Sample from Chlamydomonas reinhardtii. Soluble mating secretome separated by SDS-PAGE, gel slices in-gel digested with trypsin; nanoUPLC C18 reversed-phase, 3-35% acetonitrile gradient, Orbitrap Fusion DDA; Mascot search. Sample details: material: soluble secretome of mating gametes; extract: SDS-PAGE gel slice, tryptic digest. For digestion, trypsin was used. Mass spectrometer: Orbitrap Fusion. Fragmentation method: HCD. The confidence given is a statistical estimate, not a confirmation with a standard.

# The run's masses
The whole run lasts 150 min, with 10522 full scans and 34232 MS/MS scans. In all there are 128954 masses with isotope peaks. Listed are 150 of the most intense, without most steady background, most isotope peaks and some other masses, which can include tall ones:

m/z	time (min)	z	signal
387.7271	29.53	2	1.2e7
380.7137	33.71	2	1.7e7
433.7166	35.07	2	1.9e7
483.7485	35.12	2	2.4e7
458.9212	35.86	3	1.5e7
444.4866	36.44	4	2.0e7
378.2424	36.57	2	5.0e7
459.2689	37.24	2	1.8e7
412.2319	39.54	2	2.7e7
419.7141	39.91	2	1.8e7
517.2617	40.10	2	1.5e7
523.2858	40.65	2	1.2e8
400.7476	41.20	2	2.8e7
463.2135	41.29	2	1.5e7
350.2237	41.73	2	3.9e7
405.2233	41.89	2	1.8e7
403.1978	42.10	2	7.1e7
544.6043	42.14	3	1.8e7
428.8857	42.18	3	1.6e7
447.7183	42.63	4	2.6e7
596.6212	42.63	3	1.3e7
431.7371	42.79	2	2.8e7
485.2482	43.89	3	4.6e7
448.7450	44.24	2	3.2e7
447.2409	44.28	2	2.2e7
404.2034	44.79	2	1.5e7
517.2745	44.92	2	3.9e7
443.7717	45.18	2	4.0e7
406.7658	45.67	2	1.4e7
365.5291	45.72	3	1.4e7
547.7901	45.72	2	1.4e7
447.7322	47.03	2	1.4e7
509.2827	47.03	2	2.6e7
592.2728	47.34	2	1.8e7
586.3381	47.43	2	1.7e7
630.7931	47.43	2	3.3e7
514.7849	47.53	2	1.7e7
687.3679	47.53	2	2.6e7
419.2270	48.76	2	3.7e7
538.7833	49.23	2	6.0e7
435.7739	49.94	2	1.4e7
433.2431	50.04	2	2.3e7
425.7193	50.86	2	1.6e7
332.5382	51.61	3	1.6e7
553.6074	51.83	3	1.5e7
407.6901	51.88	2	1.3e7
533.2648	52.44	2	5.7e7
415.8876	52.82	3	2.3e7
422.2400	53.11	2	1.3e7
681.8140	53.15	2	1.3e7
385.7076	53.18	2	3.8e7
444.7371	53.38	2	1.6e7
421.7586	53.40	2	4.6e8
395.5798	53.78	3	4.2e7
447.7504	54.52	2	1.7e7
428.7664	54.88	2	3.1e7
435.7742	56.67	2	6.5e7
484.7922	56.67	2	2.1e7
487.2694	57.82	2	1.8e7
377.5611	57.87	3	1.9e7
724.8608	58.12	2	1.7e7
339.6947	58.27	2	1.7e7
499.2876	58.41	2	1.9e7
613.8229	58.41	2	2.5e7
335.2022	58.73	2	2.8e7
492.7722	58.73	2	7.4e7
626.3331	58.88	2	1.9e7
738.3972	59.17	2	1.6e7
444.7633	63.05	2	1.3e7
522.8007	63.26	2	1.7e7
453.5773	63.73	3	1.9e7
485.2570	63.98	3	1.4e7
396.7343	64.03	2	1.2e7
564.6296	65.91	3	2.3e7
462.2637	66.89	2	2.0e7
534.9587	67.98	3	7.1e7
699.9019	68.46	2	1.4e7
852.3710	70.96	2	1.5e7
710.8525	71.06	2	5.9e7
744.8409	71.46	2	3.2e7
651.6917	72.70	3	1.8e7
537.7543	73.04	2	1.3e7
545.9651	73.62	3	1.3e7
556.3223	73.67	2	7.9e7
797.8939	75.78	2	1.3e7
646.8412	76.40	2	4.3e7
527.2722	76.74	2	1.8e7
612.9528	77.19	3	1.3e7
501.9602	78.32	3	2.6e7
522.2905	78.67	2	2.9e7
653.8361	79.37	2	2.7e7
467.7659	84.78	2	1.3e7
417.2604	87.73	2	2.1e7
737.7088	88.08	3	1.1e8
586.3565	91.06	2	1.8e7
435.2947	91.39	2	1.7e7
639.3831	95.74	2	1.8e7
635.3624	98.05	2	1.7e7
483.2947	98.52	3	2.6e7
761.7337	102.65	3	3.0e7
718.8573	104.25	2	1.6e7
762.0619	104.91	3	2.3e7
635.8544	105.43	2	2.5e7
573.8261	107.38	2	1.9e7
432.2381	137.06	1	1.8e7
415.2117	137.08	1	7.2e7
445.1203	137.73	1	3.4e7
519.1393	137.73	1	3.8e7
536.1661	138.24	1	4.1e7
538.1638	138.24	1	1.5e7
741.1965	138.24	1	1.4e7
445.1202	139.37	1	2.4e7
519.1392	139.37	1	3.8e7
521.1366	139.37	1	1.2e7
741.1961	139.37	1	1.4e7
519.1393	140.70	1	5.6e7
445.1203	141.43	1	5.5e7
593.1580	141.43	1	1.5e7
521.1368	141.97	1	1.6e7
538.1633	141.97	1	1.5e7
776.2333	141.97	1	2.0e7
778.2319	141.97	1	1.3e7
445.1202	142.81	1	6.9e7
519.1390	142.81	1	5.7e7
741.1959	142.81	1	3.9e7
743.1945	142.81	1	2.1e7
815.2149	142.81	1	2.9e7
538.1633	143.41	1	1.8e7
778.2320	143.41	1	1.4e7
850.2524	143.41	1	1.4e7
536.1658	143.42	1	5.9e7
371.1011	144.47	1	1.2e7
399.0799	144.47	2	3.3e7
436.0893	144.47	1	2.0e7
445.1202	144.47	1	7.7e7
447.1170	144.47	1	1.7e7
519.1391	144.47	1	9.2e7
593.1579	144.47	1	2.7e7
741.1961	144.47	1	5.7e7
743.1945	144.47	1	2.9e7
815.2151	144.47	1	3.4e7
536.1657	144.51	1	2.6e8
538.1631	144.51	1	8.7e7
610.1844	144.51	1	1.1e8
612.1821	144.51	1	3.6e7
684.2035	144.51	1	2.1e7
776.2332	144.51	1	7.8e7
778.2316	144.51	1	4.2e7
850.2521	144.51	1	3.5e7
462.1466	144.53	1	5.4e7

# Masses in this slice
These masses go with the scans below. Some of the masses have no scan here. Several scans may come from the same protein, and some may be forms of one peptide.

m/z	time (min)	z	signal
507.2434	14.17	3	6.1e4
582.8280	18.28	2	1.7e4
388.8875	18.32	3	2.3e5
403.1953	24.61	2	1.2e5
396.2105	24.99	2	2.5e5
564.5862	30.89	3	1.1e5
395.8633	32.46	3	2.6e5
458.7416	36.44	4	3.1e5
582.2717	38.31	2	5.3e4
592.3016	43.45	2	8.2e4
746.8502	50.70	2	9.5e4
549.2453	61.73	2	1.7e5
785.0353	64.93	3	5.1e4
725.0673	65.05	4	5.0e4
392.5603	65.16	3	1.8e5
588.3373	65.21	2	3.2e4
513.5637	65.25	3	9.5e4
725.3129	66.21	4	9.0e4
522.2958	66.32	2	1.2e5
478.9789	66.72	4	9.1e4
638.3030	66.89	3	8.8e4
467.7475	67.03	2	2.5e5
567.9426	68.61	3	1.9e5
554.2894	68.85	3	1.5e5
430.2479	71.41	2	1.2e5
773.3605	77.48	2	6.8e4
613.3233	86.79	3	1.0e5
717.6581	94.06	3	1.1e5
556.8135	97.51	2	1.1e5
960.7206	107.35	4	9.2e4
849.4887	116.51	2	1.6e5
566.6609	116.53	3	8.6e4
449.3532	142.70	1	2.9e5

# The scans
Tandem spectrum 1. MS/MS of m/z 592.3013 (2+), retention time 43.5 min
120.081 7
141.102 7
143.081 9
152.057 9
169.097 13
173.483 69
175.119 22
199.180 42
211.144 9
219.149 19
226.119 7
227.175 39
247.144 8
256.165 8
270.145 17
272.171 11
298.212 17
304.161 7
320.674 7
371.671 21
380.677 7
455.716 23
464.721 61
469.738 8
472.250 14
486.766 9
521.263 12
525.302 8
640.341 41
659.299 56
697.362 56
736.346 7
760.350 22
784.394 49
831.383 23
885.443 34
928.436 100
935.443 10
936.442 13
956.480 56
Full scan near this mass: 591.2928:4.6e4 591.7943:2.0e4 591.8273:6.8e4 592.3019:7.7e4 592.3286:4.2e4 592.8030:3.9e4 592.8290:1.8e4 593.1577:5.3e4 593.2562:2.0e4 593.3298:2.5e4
Candidates:
1. AALPATPEEER, probability 99%
Protein: NADH:ubiquinone reductase (non-electrogenic) (CHLRE_19g750547v5, A0A2K3CNE3)
Ion assignments: 928.436 is y8, 464.721 is y8²⁺, 659.299 is y5, 831.383 is y7, 455.716 is y8-H2O²⁺, 175.119 is y1, 760.350 is y6, 371.671 is y6-H2O²⁺, 270.145 is int. PAT, 521.263 is y9²⁺, 143.081 is b2, 525.302 is b6, 256.165 is b3, 304.161 is y2, 380.677 is y6²⁺
Looks chimeric with: LLATSGPAPAER, 2+, precursor 591.83. Ions: 227.175 is b2, 298.212 is b3, 472.250 is y4, 640.341 is y6, 697.362 is y7, 784.394 is y8, 885.443 is y9, 956.480 is y10

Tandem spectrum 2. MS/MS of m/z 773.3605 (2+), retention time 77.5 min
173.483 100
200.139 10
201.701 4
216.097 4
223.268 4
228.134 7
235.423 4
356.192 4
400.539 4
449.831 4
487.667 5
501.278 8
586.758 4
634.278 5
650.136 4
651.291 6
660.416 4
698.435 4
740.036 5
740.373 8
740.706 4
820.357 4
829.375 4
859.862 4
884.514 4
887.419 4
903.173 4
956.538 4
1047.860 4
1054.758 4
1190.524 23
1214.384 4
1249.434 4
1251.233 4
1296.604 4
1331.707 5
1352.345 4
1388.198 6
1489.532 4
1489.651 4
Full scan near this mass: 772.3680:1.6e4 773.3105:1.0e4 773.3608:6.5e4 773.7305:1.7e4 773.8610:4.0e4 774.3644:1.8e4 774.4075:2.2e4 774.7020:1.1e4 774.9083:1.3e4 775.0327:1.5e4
Candidates:
1. NLQPC[+57.0215]LWSAEDGR, probability 90%
Protein: Eukaryotic translation initiation factor 3 subunit I (CHLRE_03g194400v5, A8IWL4)
Ion assignments: 1190.524 is y10, 200.139 is a2, 228.134 is b2, 634.278 is y6, 356.192 is b3, 586.758 is y10-H2O²⁺, 820.357 is y7

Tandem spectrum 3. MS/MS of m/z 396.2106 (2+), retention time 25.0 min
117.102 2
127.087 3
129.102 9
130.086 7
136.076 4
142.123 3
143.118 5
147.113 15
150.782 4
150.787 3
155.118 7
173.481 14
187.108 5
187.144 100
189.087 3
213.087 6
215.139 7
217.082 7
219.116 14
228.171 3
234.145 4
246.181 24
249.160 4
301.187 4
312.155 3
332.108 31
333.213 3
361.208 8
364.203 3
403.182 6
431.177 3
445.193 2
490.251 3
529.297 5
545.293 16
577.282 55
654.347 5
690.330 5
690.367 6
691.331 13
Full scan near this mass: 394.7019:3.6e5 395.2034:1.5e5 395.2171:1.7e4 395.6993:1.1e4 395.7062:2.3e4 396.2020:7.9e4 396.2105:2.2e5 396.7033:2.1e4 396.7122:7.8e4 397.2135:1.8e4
Candidates:
1. TLSEDVK, probability 99%
Protein: Uncharacterized protein (CHLRE_02g095146v5, A8JEG6)
Ion assignments: 187.144 is a2, 577.282 is y5, 332.108 is int. SED, 246.181 is y2, 147.113 is y1, 129.102 is y1-H2O, 361.208 is y3, 217.082 is int. SE, 215.139 is b2, 130.086 is y1-NH3, 690.367 is y6, 431.177 is int. SEDV, 490.251 is y4, 228.171 is y2-H2O, 189.087 is int. SE-CO, 445.193 is int. LSED

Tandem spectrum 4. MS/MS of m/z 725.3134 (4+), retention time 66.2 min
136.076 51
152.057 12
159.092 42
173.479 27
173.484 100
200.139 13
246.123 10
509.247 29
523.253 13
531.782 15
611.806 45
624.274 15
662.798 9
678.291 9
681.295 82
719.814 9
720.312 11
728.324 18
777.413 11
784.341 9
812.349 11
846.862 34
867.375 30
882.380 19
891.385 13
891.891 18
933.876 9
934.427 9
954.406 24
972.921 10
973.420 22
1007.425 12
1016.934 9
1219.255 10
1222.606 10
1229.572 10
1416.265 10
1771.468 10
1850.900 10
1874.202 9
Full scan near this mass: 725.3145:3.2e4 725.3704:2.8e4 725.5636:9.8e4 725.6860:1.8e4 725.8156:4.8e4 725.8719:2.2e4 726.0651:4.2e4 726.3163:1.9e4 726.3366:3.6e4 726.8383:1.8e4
Candidates:
1. IAAGHNHC[+57.0215]LAYDDQGSAYSWGN[+0.9840]GGYGR, probability 90%
Protein: Regulator of chromosome condensation (CHLRE_17g742200v5, A8JEA7)
Ion assignments: 681.295 is y7, 136.076 is imm. Y, 159.092 is imm. W, 846.862 is b16-H2O²⁺, 867.375 is y8, 509.247 is y5, 954.406 is y9, 973.420 is b18²⁺+i, 882.380 is b17-H2O²⁺, 891.891 is b17²⁺+i, 624.274 is y6, 891.385 is b17²⁺, 523.253 is b10²⁺, 1007.425 is b19-H2O²⁺, 720.312 is b13²⁺+i, 812.349 is b15²⁺, 972.921 is b18²⁺, 719.814 is b13²⁺

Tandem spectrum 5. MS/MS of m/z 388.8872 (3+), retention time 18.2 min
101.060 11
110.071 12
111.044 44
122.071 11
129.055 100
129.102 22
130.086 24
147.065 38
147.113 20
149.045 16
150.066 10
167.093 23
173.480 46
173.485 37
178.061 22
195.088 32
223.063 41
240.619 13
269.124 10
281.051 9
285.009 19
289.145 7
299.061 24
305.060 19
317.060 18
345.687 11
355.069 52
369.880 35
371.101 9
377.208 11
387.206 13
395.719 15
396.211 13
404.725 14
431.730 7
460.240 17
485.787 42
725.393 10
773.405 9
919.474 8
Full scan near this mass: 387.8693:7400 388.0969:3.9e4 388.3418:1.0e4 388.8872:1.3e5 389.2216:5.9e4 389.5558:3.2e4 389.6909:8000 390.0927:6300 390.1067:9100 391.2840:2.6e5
Candidates:
1. GHERPLTQVK, probability 99%
Protein: Eukaryotic translation initiation factor 3 subunit I (CHLRE_03g194400v5, A8IWL4)
Ion assignments: 485.787 is y8²⁺, 369.880 is y9³⁺, 195.088 is b2, 130.086 is y1-NH3, 167.093 is a2, 129.102 is y1-H2O, 147.113 is y1, 460.240 is b8²⁺, 240.619 is b4²⁺, 396.211 is b7²⁺, 387.206 is b7-H2O²⁺, 110.071 is imm. H, 345.687 is b6²⁺, 773.405 is b7-H2O, 919.474 is b8, 289.145 is b5²⁺

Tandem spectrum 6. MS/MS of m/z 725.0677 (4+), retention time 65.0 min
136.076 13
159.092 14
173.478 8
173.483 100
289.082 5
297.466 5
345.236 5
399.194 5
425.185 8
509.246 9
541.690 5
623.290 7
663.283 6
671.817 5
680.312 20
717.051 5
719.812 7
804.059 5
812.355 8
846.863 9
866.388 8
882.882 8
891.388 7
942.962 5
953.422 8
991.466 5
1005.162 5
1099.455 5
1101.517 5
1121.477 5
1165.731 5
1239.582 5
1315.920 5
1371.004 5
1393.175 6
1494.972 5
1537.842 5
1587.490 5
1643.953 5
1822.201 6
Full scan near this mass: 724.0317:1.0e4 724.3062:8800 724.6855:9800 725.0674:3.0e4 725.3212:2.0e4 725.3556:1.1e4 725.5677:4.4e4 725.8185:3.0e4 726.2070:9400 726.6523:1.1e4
Compared with scan 4, this peptide measures about 0.98 Da lighter. Recurring here: scan 4's b13²⁺, b15²⁺, b17²⁺ and y5. Moved by the same mass: that scan's y6 to 623.290, y7 to 680.312, y8 to 866.388, y9 to 953.422.
Candidates:
1. IAAGHNHC[+57.0215]LAYDDQGSAYSWGNGGYGR, probability 90%
Protein: Regulator of chromosome condensation (CHLRE_17g742200v5, A8JEA7)
Ion assignments: 680.312 is y7, 159.092 is imm. W, 136.076 is imm. Y, 509.246 is y5, 846.863 is b16-H2O²⁺, 953.422 is y9, 882.882 is b17-NH3²⁺, 866.388 is y8, 812.355 is b15²⁺, 425.185 is y8-NH3²⁺, 891.388 is b17²⁺, 623.290 is y6, 719.812 is b13²⁺, 663.283 is y7-NH3, 1099.455 is y10-NH3

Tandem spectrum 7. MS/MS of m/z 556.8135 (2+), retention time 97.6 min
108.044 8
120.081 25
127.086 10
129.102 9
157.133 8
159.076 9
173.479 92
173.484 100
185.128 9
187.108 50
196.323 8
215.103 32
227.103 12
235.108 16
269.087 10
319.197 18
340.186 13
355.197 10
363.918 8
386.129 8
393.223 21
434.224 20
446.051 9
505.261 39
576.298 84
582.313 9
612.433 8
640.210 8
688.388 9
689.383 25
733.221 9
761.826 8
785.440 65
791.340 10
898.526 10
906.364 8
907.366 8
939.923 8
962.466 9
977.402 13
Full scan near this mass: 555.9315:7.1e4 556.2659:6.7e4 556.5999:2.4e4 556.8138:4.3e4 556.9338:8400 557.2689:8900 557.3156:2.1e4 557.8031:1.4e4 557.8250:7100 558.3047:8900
Candidates:
1. DVLPELLEGK, probability 90%
Protein: Uncharacterized protein (CHLRE_14g627488v5, A0A2K3CYF3)
Ion assignments: 785.440 is y7, 187.108 is a2, 215.103 is b2, 393.223 is y7²⁺, 340.186 is int. LPE, 898.526 is y8, 129.102 is y1-H2O, 582.313 is int. PELLE, 688.388 is y6
Looks chimeric with: GPVTC[+57.0215]FEDALAADTAK, 3+, precursor 555.93. Ions: 319.197 is y3, 355.197 is b4, 434.224 is y4, 505.261 is y5, 576.298 is y6, 689.383 is y7, 791.340 is b7, 906.364 is b8, 977.402 is b9

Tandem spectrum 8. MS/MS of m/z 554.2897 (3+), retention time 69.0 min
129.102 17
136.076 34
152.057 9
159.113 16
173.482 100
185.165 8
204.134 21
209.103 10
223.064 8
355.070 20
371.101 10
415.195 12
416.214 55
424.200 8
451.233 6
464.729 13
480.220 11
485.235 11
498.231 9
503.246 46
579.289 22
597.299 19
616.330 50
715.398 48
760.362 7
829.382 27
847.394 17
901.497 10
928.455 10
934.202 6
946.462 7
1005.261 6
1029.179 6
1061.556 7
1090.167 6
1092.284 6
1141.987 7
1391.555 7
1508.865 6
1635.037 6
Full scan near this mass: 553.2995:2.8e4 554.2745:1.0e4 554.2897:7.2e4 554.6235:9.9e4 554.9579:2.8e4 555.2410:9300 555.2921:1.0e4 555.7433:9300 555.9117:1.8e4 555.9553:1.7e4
Candidates:
1. AHTSTVYSVVLSPDGK, probability 99%
Protein: Uncharacterized protein (CHLRE_12g552900v5, A0A2K3D611)
Ion assignments: 416.214 is y4, 616.330 is y6, 715.398 is y7, 503.246 is y5, 136.076 is imm. Y, 829.382 is b8-H2O, 579.289 is b6-H2O, 204.134 is y2, 597.299 is b6, 129.102 is y1-H2O, 847.394 is b8, 464.729 is b9-H2O²⁺, 415.195 is b8-H2O²⁺, 485.235 is y5-H2O, 480.220 is b5-H2O, 928.455 is b9-H2O, 209.103 is b2, 901.497 is y9, 498.231 is b5, 424.200 is b8²⁺, 946.462 is b9, 760.362 is b7

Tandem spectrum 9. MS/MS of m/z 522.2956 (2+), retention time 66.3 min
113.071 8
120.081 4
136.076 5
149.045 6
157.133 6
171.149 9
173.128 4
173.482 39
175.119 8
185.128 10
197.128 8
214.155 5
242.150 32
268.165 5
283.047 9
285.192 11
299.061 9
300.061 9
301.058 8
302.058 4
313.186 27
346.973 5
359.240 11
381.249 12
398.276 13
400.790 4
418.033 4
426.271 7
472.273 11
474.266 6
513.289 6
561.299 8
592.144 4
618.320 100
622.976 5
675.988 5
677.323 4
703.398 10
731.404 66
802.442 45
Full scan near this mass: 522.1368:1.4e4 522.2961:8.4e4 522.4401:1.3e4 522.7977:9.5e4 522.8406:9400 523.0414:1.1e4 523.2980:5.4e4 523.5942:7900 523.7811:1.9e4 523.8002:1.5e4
Candidates:
1. AGLALGSDIAR, probability 99%
Protein: Uncharacterized protein (CHLRE_14g627488v5, A0A2K3CYF3)
Ion assignments: 618.320 is y6, 731.404 is y7, 802.442 is y8, 242.150 is b3, 313.186 is b4, 398.276 is a5, 285.192 is a4, 359.240 is y3, 185.128 is int. LA, 561.299 is y5, 175.119 is y1, 426.271 is b5, 474.266 is y4, 513.289 is prec-H2O²⁺, 157.133 is int. LA-CO, 214.155 is a3

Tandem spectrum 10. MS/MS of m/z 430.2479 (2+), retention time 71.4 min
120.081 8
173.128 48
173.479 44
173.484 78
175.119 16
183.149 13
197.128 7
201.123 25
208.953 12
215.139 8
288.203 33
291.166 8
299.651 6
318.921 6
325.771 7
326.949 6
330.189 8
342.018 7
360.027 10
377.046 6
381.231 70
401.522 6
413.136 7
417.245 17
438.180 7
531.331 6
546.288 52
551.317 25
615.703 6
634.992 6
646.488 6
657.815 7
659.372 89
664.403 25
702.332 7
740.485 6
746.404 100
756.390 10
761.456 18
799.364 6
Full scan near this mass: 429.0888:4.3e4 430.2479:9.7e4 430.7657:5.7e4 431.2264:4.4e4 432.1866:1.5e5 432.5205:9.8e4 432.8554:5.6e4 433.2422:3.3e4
Candidates:
1. LSLEELR, probability 99%
Protein: NADH:ubiquinone reductase (non-electrogenic) (CHLRE_19g750547v5, A0A2K3CNE3)
Ion assignments: 746.404 is y6, 659.372 is y5, 546.288 is y4, 173.128 is a2, 288.203 is y2, 201.123 is b2, 417.245 is y3, 175.119 is y1, 330.189 is y5²⁺
Looks chimeric with: VPLFIGSK, 2+, precursor 430.77. Ions: 197.128 is b2, 291.166 is y3, 551.317 is y5, 664.403 is y6, 761.456 is y7

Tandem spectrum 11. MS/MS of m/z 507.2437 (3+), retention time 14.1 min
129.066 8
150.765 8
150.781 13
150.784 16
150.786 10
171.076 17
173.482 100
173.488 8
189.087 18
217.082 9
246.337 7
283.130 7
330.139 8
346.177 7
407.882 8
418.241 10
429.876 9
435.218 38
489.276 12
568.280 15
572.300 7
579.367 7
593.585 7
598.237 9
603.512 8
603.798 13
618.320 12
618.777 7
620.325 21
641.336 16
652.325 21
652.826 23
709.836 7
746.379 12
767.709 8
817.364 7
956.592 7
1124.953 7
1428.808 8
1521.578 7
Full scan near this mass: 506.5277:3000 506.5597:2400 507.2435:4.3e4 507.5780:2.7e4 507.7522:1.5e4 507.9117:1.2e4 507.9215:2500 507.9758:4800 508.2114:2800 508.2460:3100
Candidates:
1. TDPANM[+15.9949]KQEAATAR, probability 99%
Protein: Uncharacterized protein (CHLRE_02g095146v5, A8JEG6)
Ion assignments: 435.218 is y12³⁺, 652.826 is y12²⁺+i, 652.325 is y12²⁺, 620.325 is y12-CH4SO²⁺, 189.087 is a2, 568.280 is y10²⁺, 603.798 is y11²⁺, 746.379 is y7, 489.276 is y5, 618.320 is y6, 418.241 is y4, 217.082 is b2, 709.836 is y13²⁺

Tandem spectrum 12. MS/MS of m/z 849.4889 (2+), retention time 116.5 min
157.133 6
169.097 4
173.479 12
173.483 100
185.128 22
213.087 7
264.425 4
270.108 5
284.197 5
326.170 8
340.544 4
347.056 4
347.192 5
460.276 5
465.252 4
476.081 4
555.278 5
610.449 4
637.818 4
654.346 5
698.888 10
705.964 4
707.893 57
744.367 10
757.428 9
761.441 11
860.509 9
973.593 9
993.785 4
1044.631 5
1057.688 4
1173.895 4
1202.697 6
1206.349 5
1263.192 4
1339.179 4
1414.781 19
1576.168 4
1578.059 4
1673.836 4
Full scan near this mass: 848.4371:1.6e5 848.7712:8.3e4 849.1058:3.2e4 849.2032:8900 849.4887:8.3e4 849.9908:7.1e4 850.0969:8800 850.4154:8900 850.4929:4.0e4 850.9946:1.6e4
Candidates:
1. LAVPDGTALVSTLLAEK, probability 99%
Protein: Uncharacterized protein (CHLRE_02g095146v5, A8JEG6)
Ion assignments: 707.893 is y14²⁺, 185.128 is b2, 1414.781 is y14, 761.441 is y7, 698.888 is y14-H2O²⁺, 973.593 is y9, 757.428 is y15²⁺, 860.509 is y8, 213.087 is int. PD, 1202.697 is y12, 157.133 is a2, 460.276 is y4, 654.346 is b7, 270.108 is int. PDG, 284.197 is b3, 347.192 is y3, 1044.631 is y10, 555.278 is int. PDGTAL

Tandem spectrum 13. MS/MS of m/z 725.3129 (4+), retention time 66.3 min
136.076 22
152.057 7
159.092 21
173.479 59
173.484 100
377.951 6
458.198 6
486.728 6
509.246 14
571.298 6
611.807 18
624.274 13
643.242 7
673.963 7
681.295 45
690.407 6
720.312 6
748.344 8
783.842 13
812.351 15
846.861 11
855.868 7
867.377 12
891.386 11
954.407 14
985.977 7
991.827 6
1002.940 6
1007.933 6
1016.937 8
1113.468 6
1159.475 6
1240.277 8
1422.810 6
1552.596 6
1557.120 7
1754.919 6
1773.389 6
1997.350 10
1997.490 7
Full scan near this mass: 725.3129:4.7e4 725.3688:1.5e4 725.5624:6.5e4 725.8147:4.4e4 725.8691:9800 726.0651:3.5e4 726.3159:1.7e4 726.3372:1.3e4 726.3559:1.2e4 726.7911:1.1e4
Same precursor as scan 4 and at about the same time. The peaks in common include that scan's b15²⁺, b17²⁺, y5, y6, y7, y8 and y9.
Candidates:
1. IAAGHNHC[+57.0215]LAYDDQGSAYSWGN[+0.9840]GGYGR, probability 90%
Protein: Regulator of chromosome condensation (CHLRE_17g742200v5, A8JEA7)
Ion assignments: 681.295 is y7, 136.076 is imm. Y, 159.092 is imm. W, 812.351 is b15²⁺, 509.246 is y5, 954.407 is y9, 783.842 is b14²⁺, 624.274 is y6, 867.377 is y8, 891.386 is b17²⁺, 846.861 is b16-H2O²⁺, 855.868 is b16²⁺

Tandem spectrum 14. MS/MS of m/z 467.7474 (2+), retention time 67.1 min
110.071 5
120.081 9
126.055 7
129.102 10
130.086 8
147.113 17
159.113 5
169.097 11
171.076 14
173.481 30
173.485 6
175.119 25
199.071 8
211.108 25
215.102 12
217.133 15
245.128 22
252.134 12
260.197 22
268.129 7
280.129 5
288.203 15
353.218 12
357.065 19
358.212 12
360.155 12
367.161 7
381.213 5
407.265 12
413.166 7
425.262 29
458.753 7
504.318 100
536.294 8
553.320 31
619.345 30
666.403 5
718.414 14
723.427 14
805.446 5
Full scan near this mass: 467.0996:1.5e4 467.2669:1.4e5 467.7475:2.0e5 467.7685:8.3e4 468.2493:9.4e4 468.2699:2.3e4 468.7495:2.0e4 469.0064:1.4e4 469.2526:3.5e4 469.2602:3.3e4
Candidates:
1. ESVDPFIK, probability 99%
Protein: Uncharacterized protein (CHLRE_02g095146v5, A8JEG6)
Ion assignments: 504.318 is y4, 619.345 is y5, 260.197 is y2, 147.113 is y1, 718.414 is y6, 360.155 is int. DPF, 407.265 is y3, 358.212 is int. PFI, 129.102 is y1-H2O, 120.081 is imm. F, 130.086 is y1-NH3, 199.071 is b2-H2O, 413.166 is b4-H2O, 805.446 is y7

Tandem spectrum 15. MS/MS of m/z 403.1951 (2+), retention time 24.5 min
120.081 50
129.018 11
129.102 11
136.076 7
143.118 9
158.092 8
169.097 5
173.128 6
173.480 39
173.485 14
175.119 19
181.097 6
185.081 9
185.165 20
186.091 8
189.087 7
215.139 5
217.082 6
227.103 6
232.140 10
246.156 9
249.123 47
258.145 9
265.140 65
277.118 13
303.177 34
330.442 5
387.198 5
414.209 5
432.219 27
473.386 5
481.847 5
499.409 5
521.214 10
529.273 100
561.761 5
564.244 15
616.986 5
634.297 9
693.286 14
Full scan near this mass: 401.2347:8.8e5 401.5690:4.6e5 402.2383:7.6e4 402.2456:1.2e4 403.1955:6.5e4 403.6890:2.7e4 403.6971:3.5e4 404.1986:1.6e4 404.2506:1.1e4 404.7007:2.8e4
Candidates:
1. FEPEAGR, probability 99%
Protein: Uncharacterized protein (CHLRE_12g538100v5, A8IVD4)
Ion assignments: 529.273 is y5, 265.140 is y5²⁺, 120.081 is imm. F, 249.123 is a2, 303.177 is y3, 432.219 is y4, 175.119 is y1, 277.118 is b2, 232.140 is y2, 158.092 is y1-NH3, 227.103 is int. EP, 414.209 is y4-H2O

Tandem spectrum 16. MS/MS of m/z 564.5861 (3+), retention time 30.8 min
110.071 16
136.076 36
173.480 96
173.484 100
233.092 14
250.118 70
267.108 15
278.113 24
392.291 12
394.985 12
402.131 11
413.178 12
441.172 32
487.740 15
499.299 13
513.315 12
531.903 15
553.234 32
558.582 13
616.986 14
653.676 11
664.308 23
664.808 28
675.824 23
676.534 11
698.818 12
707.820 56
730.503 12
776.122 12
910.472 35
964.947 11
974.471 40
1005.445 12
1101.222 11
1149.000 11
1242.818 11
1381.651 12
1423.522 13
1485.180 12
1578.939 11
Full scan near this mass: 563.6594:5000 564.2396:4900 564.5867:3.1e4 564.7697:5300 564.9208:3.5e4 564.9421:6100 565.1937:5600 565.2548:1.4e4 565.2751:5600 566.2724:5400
Candidates:
1. NYSSEHPGEGAM[+15.9949]AAVR, probability 60%
2. anything else, probability 40%
Protein: Uncharacterized protein (CHLRE_02g095146v5, A8JEG6), if the peptide is right
Ion assignments: 250.118 is a2, 707.820 is y14²⁺, 974.471 is y10, 136.076 is imm. Y, 910.472 is y10-CH4SO, 441.172 is int. SSEH, 664.808 is y13²⁺+i, 278.113 is b2, 675.824 is y14-CH4SO²⁺, 664.308 is y13²⁺, 110.071 is imm. H, 487.740 is y10²⁺, 499.299 is y5-CH4SO, 558.582 is prec-H2O³⁺, 698.818 is y14-H2O²⁺

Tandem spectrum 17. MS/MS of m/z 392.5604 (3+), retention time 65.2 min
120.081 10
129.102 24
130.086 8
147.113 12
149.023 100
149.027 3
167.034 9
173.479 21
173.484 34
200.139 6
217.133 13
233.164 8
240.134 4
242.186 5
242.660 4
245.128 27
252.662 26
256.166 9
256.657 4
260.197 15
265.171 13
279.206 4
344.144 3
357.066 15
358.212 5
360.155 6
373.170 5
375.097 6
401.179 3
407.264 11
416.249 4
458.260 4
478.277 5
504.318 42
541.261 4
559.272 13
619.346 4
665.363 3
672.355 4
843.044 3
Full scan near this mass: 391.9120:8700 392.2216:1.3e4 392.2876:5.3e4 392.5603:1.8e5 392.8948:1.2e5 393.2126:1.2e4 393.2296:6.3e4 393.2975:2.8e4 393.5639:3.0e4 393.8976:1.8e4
Against scan 14, the neutral mass is about 241.18 Da heavier. Recurring here: that scan's y1, y2, y3, y4 and y5.
Candidates:
1. LKESVDPFIK, probability 99%
Protein: Uncharacterized protein (CHLRE_02g095146v5, A8JEG6)
Ion assignments: 504.318 is y4, 252.662 is y4²⁺, 129.102 is y1-H2O, 260.197 is y2, 147.113 is y1, 407.264 is y3, 120.081 is imm. F, 130.086 is y1-NH3, 360.155 is int. DPF, 242.186 is b2, 358.212 is int. PFI, 619.346 is y5, 458.260 is b4, 672.355 is b6

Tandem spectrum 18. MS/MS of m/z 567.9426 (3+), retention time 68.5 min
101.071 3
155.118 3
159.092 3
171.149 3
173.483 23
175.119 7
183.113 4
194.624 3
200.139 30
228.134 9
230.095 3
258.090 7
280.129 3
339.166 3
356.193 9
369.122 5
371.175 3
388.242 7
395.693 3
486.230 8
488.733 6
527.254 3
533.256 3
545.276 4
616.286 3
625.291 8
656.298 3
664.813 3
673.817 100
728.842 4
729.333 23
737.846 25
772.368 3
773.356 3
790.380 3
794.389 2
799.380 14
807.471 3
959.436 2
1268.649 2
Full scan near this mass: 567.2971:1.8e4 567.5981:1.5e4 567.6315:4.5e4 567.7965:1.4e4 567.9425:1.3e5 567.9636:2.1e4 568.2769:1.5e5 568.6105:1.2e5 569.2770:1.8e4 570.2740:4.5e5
Compared with scan 2, this peptide measures about 156.10 Da heavier. The peaks in common include scan 2's b2 and b3. Moved by the same mass: that scan's y6 to 790.380 (y7 here).
Candidates:
1. NLQPC[+57.0215]LWSAEDGRR, probability 99%
Protein: Eukaryotic translation initiation factor 3 subunit I (CHLRE_03g194400v5, A8IWL4)
Ion assignments: 673.817 is y11²⁺, 200.139 is a2, 737.846 is y12²⁺, 729.333 is y12-NH3²⁺, 228.134 is b2, 356.193 is b3, 625.291 is y10²⁺, 175.119 is y1, 388.242 is y3, 258.090 is int. PC[+57.0215], 488.733 is y8²⁺, 728.842 is y12-H2O²⁺, 545.276 is y9²⁺, 395.693 is y7²⁺, 194.624 is y3²⁺, 616.286 is y10-H2O²⁺, 159.092 is imm. W, 371.175 is int. PC[+57.0215]L, 101.071 is imm. Q, 790.380 is y7, 339.166 is b3-NH3, 230.095 is int. PC[+57.0215]-CO, 773.356 is y7-NH3, 772.368 is y7-H2O, 664.813 is y11-H2O²⁺, 959.436 is y8-NH3, 794.389 is y13²⁺

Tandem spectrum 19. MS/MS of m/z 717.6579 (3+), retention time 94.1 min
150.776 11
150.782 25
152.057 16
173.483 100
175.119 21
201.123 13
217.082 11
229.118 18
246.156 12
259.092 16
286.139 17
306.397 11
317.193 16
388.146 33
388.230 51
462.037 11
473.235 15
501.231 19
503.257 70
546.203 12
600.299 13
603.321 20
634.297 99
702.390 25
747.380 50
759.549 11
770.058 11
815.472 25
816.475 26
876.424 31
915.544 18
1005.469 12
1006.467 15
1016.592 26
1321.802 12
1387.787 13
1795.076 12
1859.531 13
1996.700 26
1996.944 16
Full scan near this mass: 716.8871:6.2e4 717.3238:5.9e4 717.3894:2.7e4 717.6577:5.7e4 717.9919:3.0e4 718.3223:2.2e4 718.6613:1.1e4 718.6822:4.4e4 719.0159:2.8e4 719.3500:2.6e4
Candidates: unknown
A peptide near this m/z would explain some peaks: DTNGIVEEASEEELMDAAAR, 3+, precursor 717.32. Ions: 175.119 is y1, 217.082 is b2, 246.156 is y2, 317.193 is y3, 388.146 is b4, 388.230 is y4, 501.231 is b5, 503.257 is y5, 600.299 is b6, 634.297 is y6, 747.380 is y7, 876.424 is y8, 1005.469 is y9

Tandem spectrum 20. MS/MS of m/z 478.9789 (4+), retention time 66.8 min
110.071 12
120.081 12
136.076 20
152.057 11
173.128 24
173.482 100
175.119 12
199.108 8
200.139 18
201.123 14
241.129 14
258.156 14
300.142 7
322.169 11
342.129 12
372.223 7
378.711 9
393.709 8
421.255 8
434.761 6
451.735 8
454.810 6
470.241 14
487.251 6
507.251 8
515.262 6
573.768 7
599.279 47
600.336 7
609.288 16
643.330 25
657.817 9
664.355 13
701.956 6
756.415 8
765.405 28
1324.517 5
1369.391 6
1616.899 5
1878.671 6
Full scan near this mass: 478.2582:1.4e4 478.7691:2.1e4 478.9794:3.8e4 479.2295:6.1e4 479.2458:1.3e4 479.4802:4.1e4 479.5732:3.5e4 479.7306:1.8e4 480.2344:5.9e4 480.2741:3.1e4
Candidates:
1. TRPEDPADEHTGWVFR, probability 99%
Protein: Uncharacterized protein (CHLRE_12g538100v5, A8IVD4)
Ion assignments: 599.279 is b5, 765.405 is y6, 609.288 is y10²⁺, 258.156 is b2, 241.129 is b2-NH3, 664.355 is y5, 342.129 is int. PED, 120.081 is imm. F, 175.119 is y1, 110.071 is imm. H, 657.817 is y11²⁺, 451.735 is y7²⁺, 507.251 is y8-H2O²⁺, 421.255 is y3, 573.768 is y9²⁺, 300.142 is b5²⁺

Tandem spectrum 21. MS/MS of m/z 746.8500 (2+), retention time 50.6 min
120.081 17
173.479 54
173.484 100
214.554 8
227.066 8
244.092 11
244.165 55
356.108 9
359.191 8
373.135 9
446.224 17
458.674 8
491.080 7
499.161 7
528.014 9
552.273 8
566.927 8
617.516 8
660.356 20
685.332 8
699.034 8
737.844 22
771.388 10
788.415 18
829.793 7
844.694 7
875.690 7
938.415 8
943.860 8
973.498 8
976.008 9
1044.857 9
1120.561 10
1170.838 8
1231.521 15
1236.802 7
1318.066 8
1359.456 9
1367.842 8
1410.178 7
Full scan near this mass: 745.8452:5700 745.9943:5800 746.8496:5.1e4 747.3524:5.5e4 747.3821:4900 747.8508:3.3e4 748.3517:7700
Candidates:
1. QDEFGQQTISDPK, probability 99%
Protein: DUF218 domain-containing protein (CHLRE_13g606800v5, A8JB02)
Ion assignments: 244.165 is y2, 737.844 is prec-H2O²⁺, 660.356 is y6, 788.415 is y7, 446.224 is y4, 120.081 is imm. F, 1231.521 is b11-H2O, 244.092 is b2, 771.388 is y7-NH3, 1120.561 is y10, 356.108 is b3-NH3, 373.135 is b3, 552.273 is y10-NH3²⁺, 359.191 is y3, 227.066 is b2-NH3, 973.498 is y9

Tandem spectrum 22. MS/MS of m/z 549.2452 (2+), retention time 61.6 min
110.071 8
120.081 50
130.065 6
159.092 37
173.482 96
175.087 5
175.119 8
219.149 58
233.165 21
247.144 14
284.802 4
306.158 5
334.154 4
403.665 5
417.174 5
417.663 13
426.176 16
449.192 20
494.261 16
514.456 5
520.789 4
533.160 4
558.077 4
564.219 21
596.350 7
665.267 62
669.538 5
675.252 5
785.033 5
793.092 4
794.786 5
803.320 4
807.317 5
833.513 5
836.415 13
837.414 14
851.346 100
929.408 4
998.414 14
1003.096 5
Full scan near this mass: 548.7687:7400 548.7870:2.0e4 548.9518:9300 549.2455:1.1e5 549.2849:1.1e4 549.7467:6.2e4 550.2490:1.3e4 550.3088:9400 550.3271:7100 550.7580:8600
Candidates:
1. VFWTDC[+57.0215]NR, probability 99%
Protein: Eukaryotic translation initiation factor 3 subunit I (CHLRE_03g194400v5, A8IWL4)
Ion assignments: 851.346 is y6, 665.267 is y5, 219.149 is a2, 120.081 is imm. F, 159.092 is imm. W, 564.219 is y4, 449.192 is y3, 426.176 is y6²⁺, 247.144 is b2, 998.414 is y7, 417.663 is y6-NH3²⁺, 175.119 is y1, 306.158 is int. FW-CO, 417.174 is y6-H2O²⁺, 334.154 is int. FW

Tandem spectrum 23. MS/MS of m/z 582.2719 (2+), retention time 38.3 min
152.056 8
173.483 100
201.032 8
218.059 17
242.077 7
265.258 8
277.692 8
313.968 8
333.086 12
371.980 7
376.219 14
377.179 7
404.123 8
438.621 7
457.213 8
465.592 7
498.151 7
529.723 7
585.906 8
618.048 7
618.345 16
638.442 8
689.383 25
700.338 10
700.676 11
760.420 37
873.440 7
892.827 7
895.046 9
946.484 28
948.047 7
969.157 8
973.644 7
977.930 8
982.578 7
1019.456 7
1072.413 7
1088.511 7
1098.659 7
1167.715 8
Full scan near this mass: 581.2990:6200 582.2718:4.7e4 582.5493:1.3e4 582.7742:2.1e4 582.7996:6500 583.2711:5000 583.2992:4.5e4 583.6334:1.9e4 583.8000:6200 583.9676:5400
Candidates:
1. GC[+57.0215]DAAAIEAASK, probability 99%
Protein: Uncharacterized protein (CHLRE_02g103050v5, A0A2K3E2E5)
Ion assignments: 760.420 is y8, 946.484 is y10, 689.383 is y7, 218.059 is b2, 618.345 is y6, 376.219 is y4, 333.086 is b3, 404.123 is b4, 1088.511 is y11-H2O

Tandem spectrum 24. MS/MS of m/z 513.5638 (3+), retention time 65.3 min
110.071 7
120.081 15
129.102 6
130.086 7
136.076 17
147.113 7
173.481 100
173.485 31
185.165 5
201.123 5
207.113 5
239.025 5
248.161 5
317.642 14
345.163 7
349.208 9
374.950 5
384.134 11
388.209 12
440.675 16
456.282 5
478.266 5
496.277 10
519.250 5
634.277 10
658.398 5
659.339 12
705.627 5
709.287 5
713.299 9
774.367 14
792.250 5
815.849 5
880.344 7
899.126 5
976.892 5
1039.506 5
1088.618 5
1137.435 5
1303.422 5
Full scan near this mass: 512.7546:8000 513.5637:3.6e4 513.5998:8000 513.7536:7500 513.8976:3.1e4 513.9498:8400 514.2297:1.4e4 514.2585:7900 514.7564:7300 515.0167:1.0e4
Candidates:
1. LHHMDMDYFTTK, probability 99%
Protein: Eukaryotic translation initiation factor 3 subunit I (CHLRE_03g194400v5, A8IWL4)
Ion assignments: 136.076 is imm. Y, 440.675 is b7²⁺, 120.081 is imm. F, 774.367 is y6, 317.642 is b5²⁺, 659.339 is y5, 388.209 is b3, 384.134 is int. HMD, 496.277 is y4, 634.277 is b5, 713.299 is y11²⁺, 349.208 is y3, 110.071 is imm. H, 880.344 is b7, 147.113 is y1, 130.086 is y1-NH3, 129.102 is y1-H2O, 519.250 is b4, 248.161 is y2, 478.266 is y4-H2O

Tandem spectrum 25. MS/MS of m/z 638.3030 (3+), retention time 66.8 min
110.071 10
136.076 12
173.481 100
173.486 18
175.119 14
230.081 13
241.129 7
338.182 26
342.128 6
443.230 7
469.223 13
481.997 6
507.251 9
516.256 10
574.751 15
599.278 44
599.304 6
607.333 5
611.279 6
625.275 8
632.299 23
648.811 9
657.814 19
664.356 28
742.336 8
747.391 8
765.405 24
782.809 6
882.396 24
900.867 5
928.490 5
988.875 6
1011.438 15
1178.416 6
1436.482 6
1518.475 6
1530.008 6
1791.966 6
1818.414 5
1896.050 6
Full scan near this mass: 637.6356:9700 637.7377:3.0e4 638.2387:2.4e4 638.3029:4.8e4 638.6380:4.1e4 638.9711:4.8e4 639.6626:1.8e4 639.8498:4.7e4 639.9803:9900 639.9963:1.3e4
The same neutral mass as scan 20, at another charge and at about the same time. Recurring here: scan 20's b5, y1, y5, y6 and y11²⁺.
Candidates:
1. TRPEDPADEHTGWVFR, probability 90%
Protein: Uncharacterized protein (CHLRE_12g538100v5, A8IVD4)
Ion assignments: 599.278 is b5, 664.356 is y5, 338.182 is b3-NH3, 765.405 is y6, 882.396 is b8, 632.299 is prec-H2O³⁺, 657.814 is y11²⁺, 574.751 is b10²⁺, 1011.438 is b9, 175.119 is y1, 516.256 is y8²⁺, 110.071 is imm. H, 648.811 is y11-H2O²⁺, 507.251 is y8-H2O²⁺, 625.275 is b11²⁺, 747.391 is y6-H2O, 241.129 is b2-NH3, 342.128 is int. PED, 607.333 is y4

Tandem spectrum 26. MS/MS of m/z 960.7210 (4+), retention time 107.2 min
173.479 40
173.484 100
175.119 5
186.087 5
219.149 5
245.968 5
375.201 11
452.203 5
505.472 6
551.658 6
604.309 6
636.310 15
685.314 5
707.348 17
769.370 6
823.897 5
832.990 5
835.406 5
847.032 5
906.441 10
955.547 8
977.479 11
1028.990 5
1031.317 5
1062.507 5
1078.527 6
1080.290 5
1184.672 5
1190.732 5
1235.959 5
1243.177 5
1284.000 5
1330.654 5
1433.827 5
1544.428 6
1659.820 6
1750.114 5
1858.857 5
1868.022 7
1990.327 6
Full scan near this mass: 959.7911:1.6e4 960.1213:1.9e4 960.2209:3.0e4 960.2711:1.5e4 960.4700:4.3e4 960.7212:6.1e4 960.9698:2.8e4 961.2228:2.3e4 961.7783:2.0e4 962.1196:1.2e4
Candidates:
1. FVQSAAISPLFDHVVM[+15.9949]GGGQDASQVTTTAAQAGGFEAR picked at isotope +2, probability 60%
2. anything else, probability 40%
Protein: Eukaryotic translation initiation factor 3 subunit I (CHLRE_03g194400v5, A8IWL4), if the peptide is right
Ion assignments: 707.348 is y7, 636.310 is y6, 375.201 is b3, 977.479 is y10, 906.441 is y9, 1078.527 is y11, 604.309 is b6, 835.406 is y8, 175.119 is y1, 219.149 is a2, 186.087 is int. AGG

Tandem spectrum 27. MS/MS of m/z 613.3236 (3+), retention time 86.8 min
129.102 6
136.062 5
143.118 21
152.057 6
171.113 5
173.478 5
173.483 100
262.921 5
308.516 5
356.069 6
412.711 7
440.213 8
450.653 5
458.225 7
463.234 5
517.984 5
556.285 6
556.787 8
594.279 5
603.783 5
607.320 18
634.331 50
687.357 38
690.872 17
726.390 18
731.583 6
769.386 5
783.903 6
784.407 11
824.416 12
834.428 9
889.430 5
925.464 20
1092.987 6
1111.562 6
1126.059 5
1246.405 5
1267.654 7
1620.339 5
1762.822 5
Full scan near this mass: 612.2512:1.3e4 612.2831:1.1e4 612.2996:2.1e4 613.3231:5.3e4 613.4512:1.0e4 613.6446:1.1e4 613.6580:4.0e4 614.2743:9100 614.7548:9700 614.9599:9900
Candidates:
1. GLTDAIGVSVTHPTWQR, probability 99%
Protein: Uncharacterized protein (CHLRE_12g538100v5, A8IVD4)
Ion assignments: 634.331 is y11²⁺, 687.357 is y5, 143.118 is a2, 925.464 is y7, 607.320 is prec-H2O³⁺, 726.390 is y13²⁺, 690.872 is y12²⁺, 824.416 is y6, 784.407 is y14²⁺+i, 834.428 is y15²⁺, 556.787 is y9²⁺+i, 440.213 is b5-H2O, 458.225 is b5, 412.711 is y6²⁺, 1267.654 is y11, 556.285 is y9²⁺, 1111.562 is y9, 783.903 is y14²⁺, 171.113 is b2, 463.234 is y7²⁺

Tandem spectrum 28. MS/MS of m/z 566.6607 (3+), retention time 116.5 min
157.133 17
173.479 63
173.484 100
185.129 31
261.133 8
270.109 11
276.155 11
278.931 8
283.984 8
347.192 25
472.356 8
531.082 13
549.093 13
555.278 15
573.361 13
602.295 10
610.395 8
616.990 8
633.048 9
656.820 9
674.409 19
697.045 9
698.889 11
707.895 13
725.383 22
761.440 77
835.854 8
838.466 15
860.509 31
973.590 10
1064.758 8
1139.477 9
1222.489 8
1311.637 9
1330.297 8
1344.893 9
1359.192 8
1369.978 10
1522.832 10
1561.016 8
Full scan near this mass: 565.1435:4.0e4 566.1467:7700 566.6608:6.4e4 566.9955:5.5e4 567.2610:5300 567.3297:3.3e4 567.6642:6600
The same neutral mass as scan 12, at another charge and at about the same time. Shared peaks include that scan's b2, y3, y7, y8, y9 and y14²⁺.
Candidates:
1. LAVPDGTALVSTLLAEK, probability 99%
Protein: Uncharacterized protein (CHLRE_02g095146v5, A8JEG6)
Ion assignments: 761.440 is y7, 860.509 is y8, 185.129 is b2, 347.192 is y3, 725.383 is b8, 674.409 is y6, 157.133 is a2, 838.466 is b9, 555.278 is int. PDGTAL, 573.361 is y5, 707.895 is y14²⁺, 698.889 is y14-H2O²⁺, 276.155 is y2, 270.109 is int. PDG, 973.590 is y9

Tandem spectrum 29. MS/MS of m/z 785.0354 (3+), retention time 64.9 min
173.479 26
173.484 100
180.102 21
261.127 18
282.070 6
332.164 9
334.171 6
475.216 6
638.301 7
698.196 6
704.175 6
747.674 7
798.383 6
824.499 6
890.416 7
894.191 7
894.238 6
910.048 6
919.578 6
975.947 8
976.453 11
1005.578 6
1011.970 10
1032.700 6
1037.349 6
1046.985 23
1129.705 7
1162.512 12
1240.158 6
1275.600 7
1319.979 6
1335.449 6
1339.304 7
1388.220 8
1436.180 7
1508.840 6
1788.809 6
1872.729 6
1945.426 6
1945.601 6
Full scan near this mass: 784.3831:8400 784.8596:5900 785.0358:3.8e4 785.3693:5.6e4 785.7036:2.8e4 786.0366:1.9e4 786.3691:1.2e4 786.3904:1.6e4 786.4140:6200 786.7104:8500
Candidates:
1. IM[+15.9949]AAGNGQYGVLGDGVDHSYNAK, probability 90%
Protein: Regulator of chromosome condensation (CHLRE_17g742200v5, A8JEA7)
Ion assignments: 1046.985 is y21²⁺, 261.127 is b2, 1162.512 is y11, 976.453 is y19²⁺+i, 332.164 is b3, 975.947 is y19²⁺, 890.416 is y17²⁺, 638.301 is y12²⁺, 1275.600 is y12

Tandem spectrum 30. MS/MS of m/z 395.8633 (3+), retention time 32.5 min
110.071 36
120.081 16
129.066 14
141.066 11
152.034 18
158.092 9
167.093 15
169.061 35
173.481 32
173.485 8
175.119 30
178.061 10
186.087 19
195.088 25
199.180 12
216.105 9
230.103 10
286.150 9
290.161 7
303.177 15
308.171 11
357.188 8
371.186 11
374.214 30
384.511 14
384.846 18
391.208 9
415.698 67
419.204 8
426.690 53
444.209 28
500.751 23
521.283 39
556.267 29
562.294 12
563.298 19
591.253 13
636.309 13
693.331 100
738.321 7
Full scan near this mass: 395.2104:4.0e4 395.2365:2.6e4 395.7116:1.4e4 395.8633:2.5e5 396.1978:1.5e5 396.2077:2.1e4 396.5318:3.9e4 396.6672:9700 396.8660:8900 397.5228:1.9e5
Candidates:
1. GQLGHGDFAQR, probability 99%
Protein: Regulator of chromosome condensation (CHLRE_17g742200v5, A8JEA7)
Ion assignments: 693.331 is y6, 415.698 is y7²⁺, 521.283 is y4, 110.071 is imm. H, 169.061 is b2-NH3, 175.119 is y1, 374.214 is y3, 556.267 is y10-NH3²⁺, 444.209 is y8²⁺, 195.088 is int. GH, 500.751 is y9²⁺, 186.087 is b2, 120.081 is imm. F, 167.093 is int. GH-CO, 303.177 is y2, 636.309 is y5, 308.171 is int. LGH, 158.092 is a2, 286.150 is y2-NH3, 357.188 is y3-NH3

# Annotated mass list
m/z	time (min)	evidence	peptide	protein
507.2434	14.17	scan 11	TDPANM[+15.9949]KQEAATAR	Uncharacterized protein (A8JEG6)
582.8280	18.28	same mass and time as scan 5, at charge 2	GHERPLTQVK	Eukaryotic translation initiation factor 3 subunit I (A8IWL4)
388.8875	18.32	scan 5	GHERPLTQVK	Eukaryotic translation initiation factor 3 subunit I (A8IWL4)
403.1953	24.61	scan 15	FEPEAGR	Uncharacterized protein (A8IVD4)
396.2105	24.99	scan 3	TLSEDVK	Uncharacterized protein (A8JEG6)
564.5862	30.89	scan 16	NYSSEHPGEGAM[+15.9949]AAVR (uncertain)	Uncharacterized protein (A8JEG6), if the peptide is right
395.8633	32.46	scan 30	GQLGHGDFAQR	Regulator of chromosome condensation (A8JEA7)
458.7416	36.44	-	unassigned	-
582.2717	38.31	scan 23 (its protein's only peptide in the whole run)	GC[+57.0215]DAAAIEAASK	Uncharacterized protein (A0A2K3E2E5) (rests on one peptide)
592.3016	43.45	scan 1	AALPATPEEER	NADH:ubiquinone reductase (non-electrogenic) (A0A2K3CNE3)
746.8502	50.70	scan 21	QDEFGQQTISDPK	DUF218 domain-containing protein (A8JB02)
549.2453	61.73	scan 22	VFWTDC[+57.0215]NR	Eukaryotic translation initiation factor 3 subunit I (A8IWL4)
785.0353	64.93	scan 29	IM[+15.9949]AAGNGQYGVLGDGVDHSYNAK	Regulator of chromosome condensation (A8JEA7)
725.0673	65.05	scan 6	IAAGHNHC[+57.0215]LAYDDQGSAYSWGNGGYGR	Regulator of chromosome condensation (A8JEA7)
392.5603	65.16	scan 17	LKESVDPFIK	Uncharacterized protein (A8JEG6)
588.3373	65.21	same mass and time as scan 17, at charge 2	LKESVDPFIK	Uncharacterized protein (A8JEG6)
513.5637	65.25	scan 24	LHHMDMDYFTTK	Eukaryotic translation initiation factor 3 subunit I (A8IWL4)
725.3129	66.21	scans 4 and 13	IAAGHNHC[+57.0215]LAYDDQGSAYSWGN[+0.9840]GGYGR	Regulator of chromosome condensation (A8JEA7)
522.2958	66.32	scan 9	AGLALGSDIAR	Uncharacterized protein (A0A2K3CYF3)
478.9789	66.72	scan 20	TRPEDPADEHTGWVFR	Uncharacterized protein (A8IVD4)
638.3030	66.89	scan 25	TRPEDPADEHTGWVFR	Uncharacterized protein (A8IVD4)
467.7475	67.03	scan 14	ESVDPFIK	Uncharacterized protein (A8JEG6)
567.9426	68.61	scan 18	NLQPC[+57.0215]LWSAEDGRR	Eukaryotic translation initiation factor 3 subunit I (A8IWL4)
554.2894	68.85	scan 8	AHTSTVYSVVLSPDGK	Uncharacterized protein (A0A2K3D611)
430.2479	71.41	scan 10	LSLEELR	NADH:ubiquinone reductase (non-electrogenic) (A0A2K3CNE3)
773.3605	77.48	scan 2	NLQPC[+57.0215]LWSAEDGR	Eukaryotic translation initiation factor 3 subunit I (A8IWL4)
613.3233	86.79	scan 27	GLTDAIGVSVTHPTWQR	Uncharacterized protein (A8IVD4)
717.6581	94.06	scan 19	unassigned	-
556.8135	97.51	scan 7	DVLPELLEGK	Uncharacterized protein (A0A2K3CYF3)
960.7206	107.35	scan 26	FVQSAAISPLFDHVVM[+15.9949]GGGQDASQVTTTAAQAGGFEAR picked at isotope +2 (uncertain)	Eukaryotic translation initiation factor 3 subunit I (A8IWL4), if the peptide is right
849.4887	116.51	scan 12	LAVPDGTALVSTLLAEK	Uncharacterized protein (A8JEG6)
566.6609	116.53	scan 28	LAVPDGTALVSTLLAEK	Uncharacterized protein (A8JEG6)
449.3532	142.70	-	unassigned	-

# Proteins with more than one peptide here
- Scans 1 and 10: 2 peptides of NADH:ubiquinone reductase (non-electrogenic) (CHLRE_19g750547v5, A0A2K3CNE3). These scans cover residues 228-238 and 420-426 of its 635 residues.
- Scans 2, 5, 18, 22 and 24: 5 peptides of Eukaryotic translation initiation factor 3 subunit I (CHLRE_03g194400v5, A8IWL4). These scans cover residues 8-17, 31-44, 152-159 and 311-322 of its 324 residues. Scan 26 may belong here too.
- Scans 3, 11, 12, 14, 17 and 28: 5 peptides of Uncharacterized protein (CHLRE_02g095146v5, A8JEG6). These scans cover residues 41-57, 131-137, 140-149 and 190-203 of its 285 residues. Scan 16 may belong here too.
- Scans 4, 6, 13, 29 and 30: 3 peptides of Regulator of chromosome condensation (CHLRE_17g742200v5, A8JEA7). These scans cover residues 92-102, 192-214 and 242-268 of its 463 residues.
- Scans 7 and 9: 2 peptides of Uncharacterized protein (CHLRE_14g627488v5, A0A2K3CYF3). These scans cover residues 8-18 and 208-217 of its 228 residues.
- Scans 15, 20, 25 and 27: 3 peptides of Uncharacterized protein (CHLRE_12g538100v5, A8IVD4). These scans cover residues 38-44 and 67-99 of its 348 residues.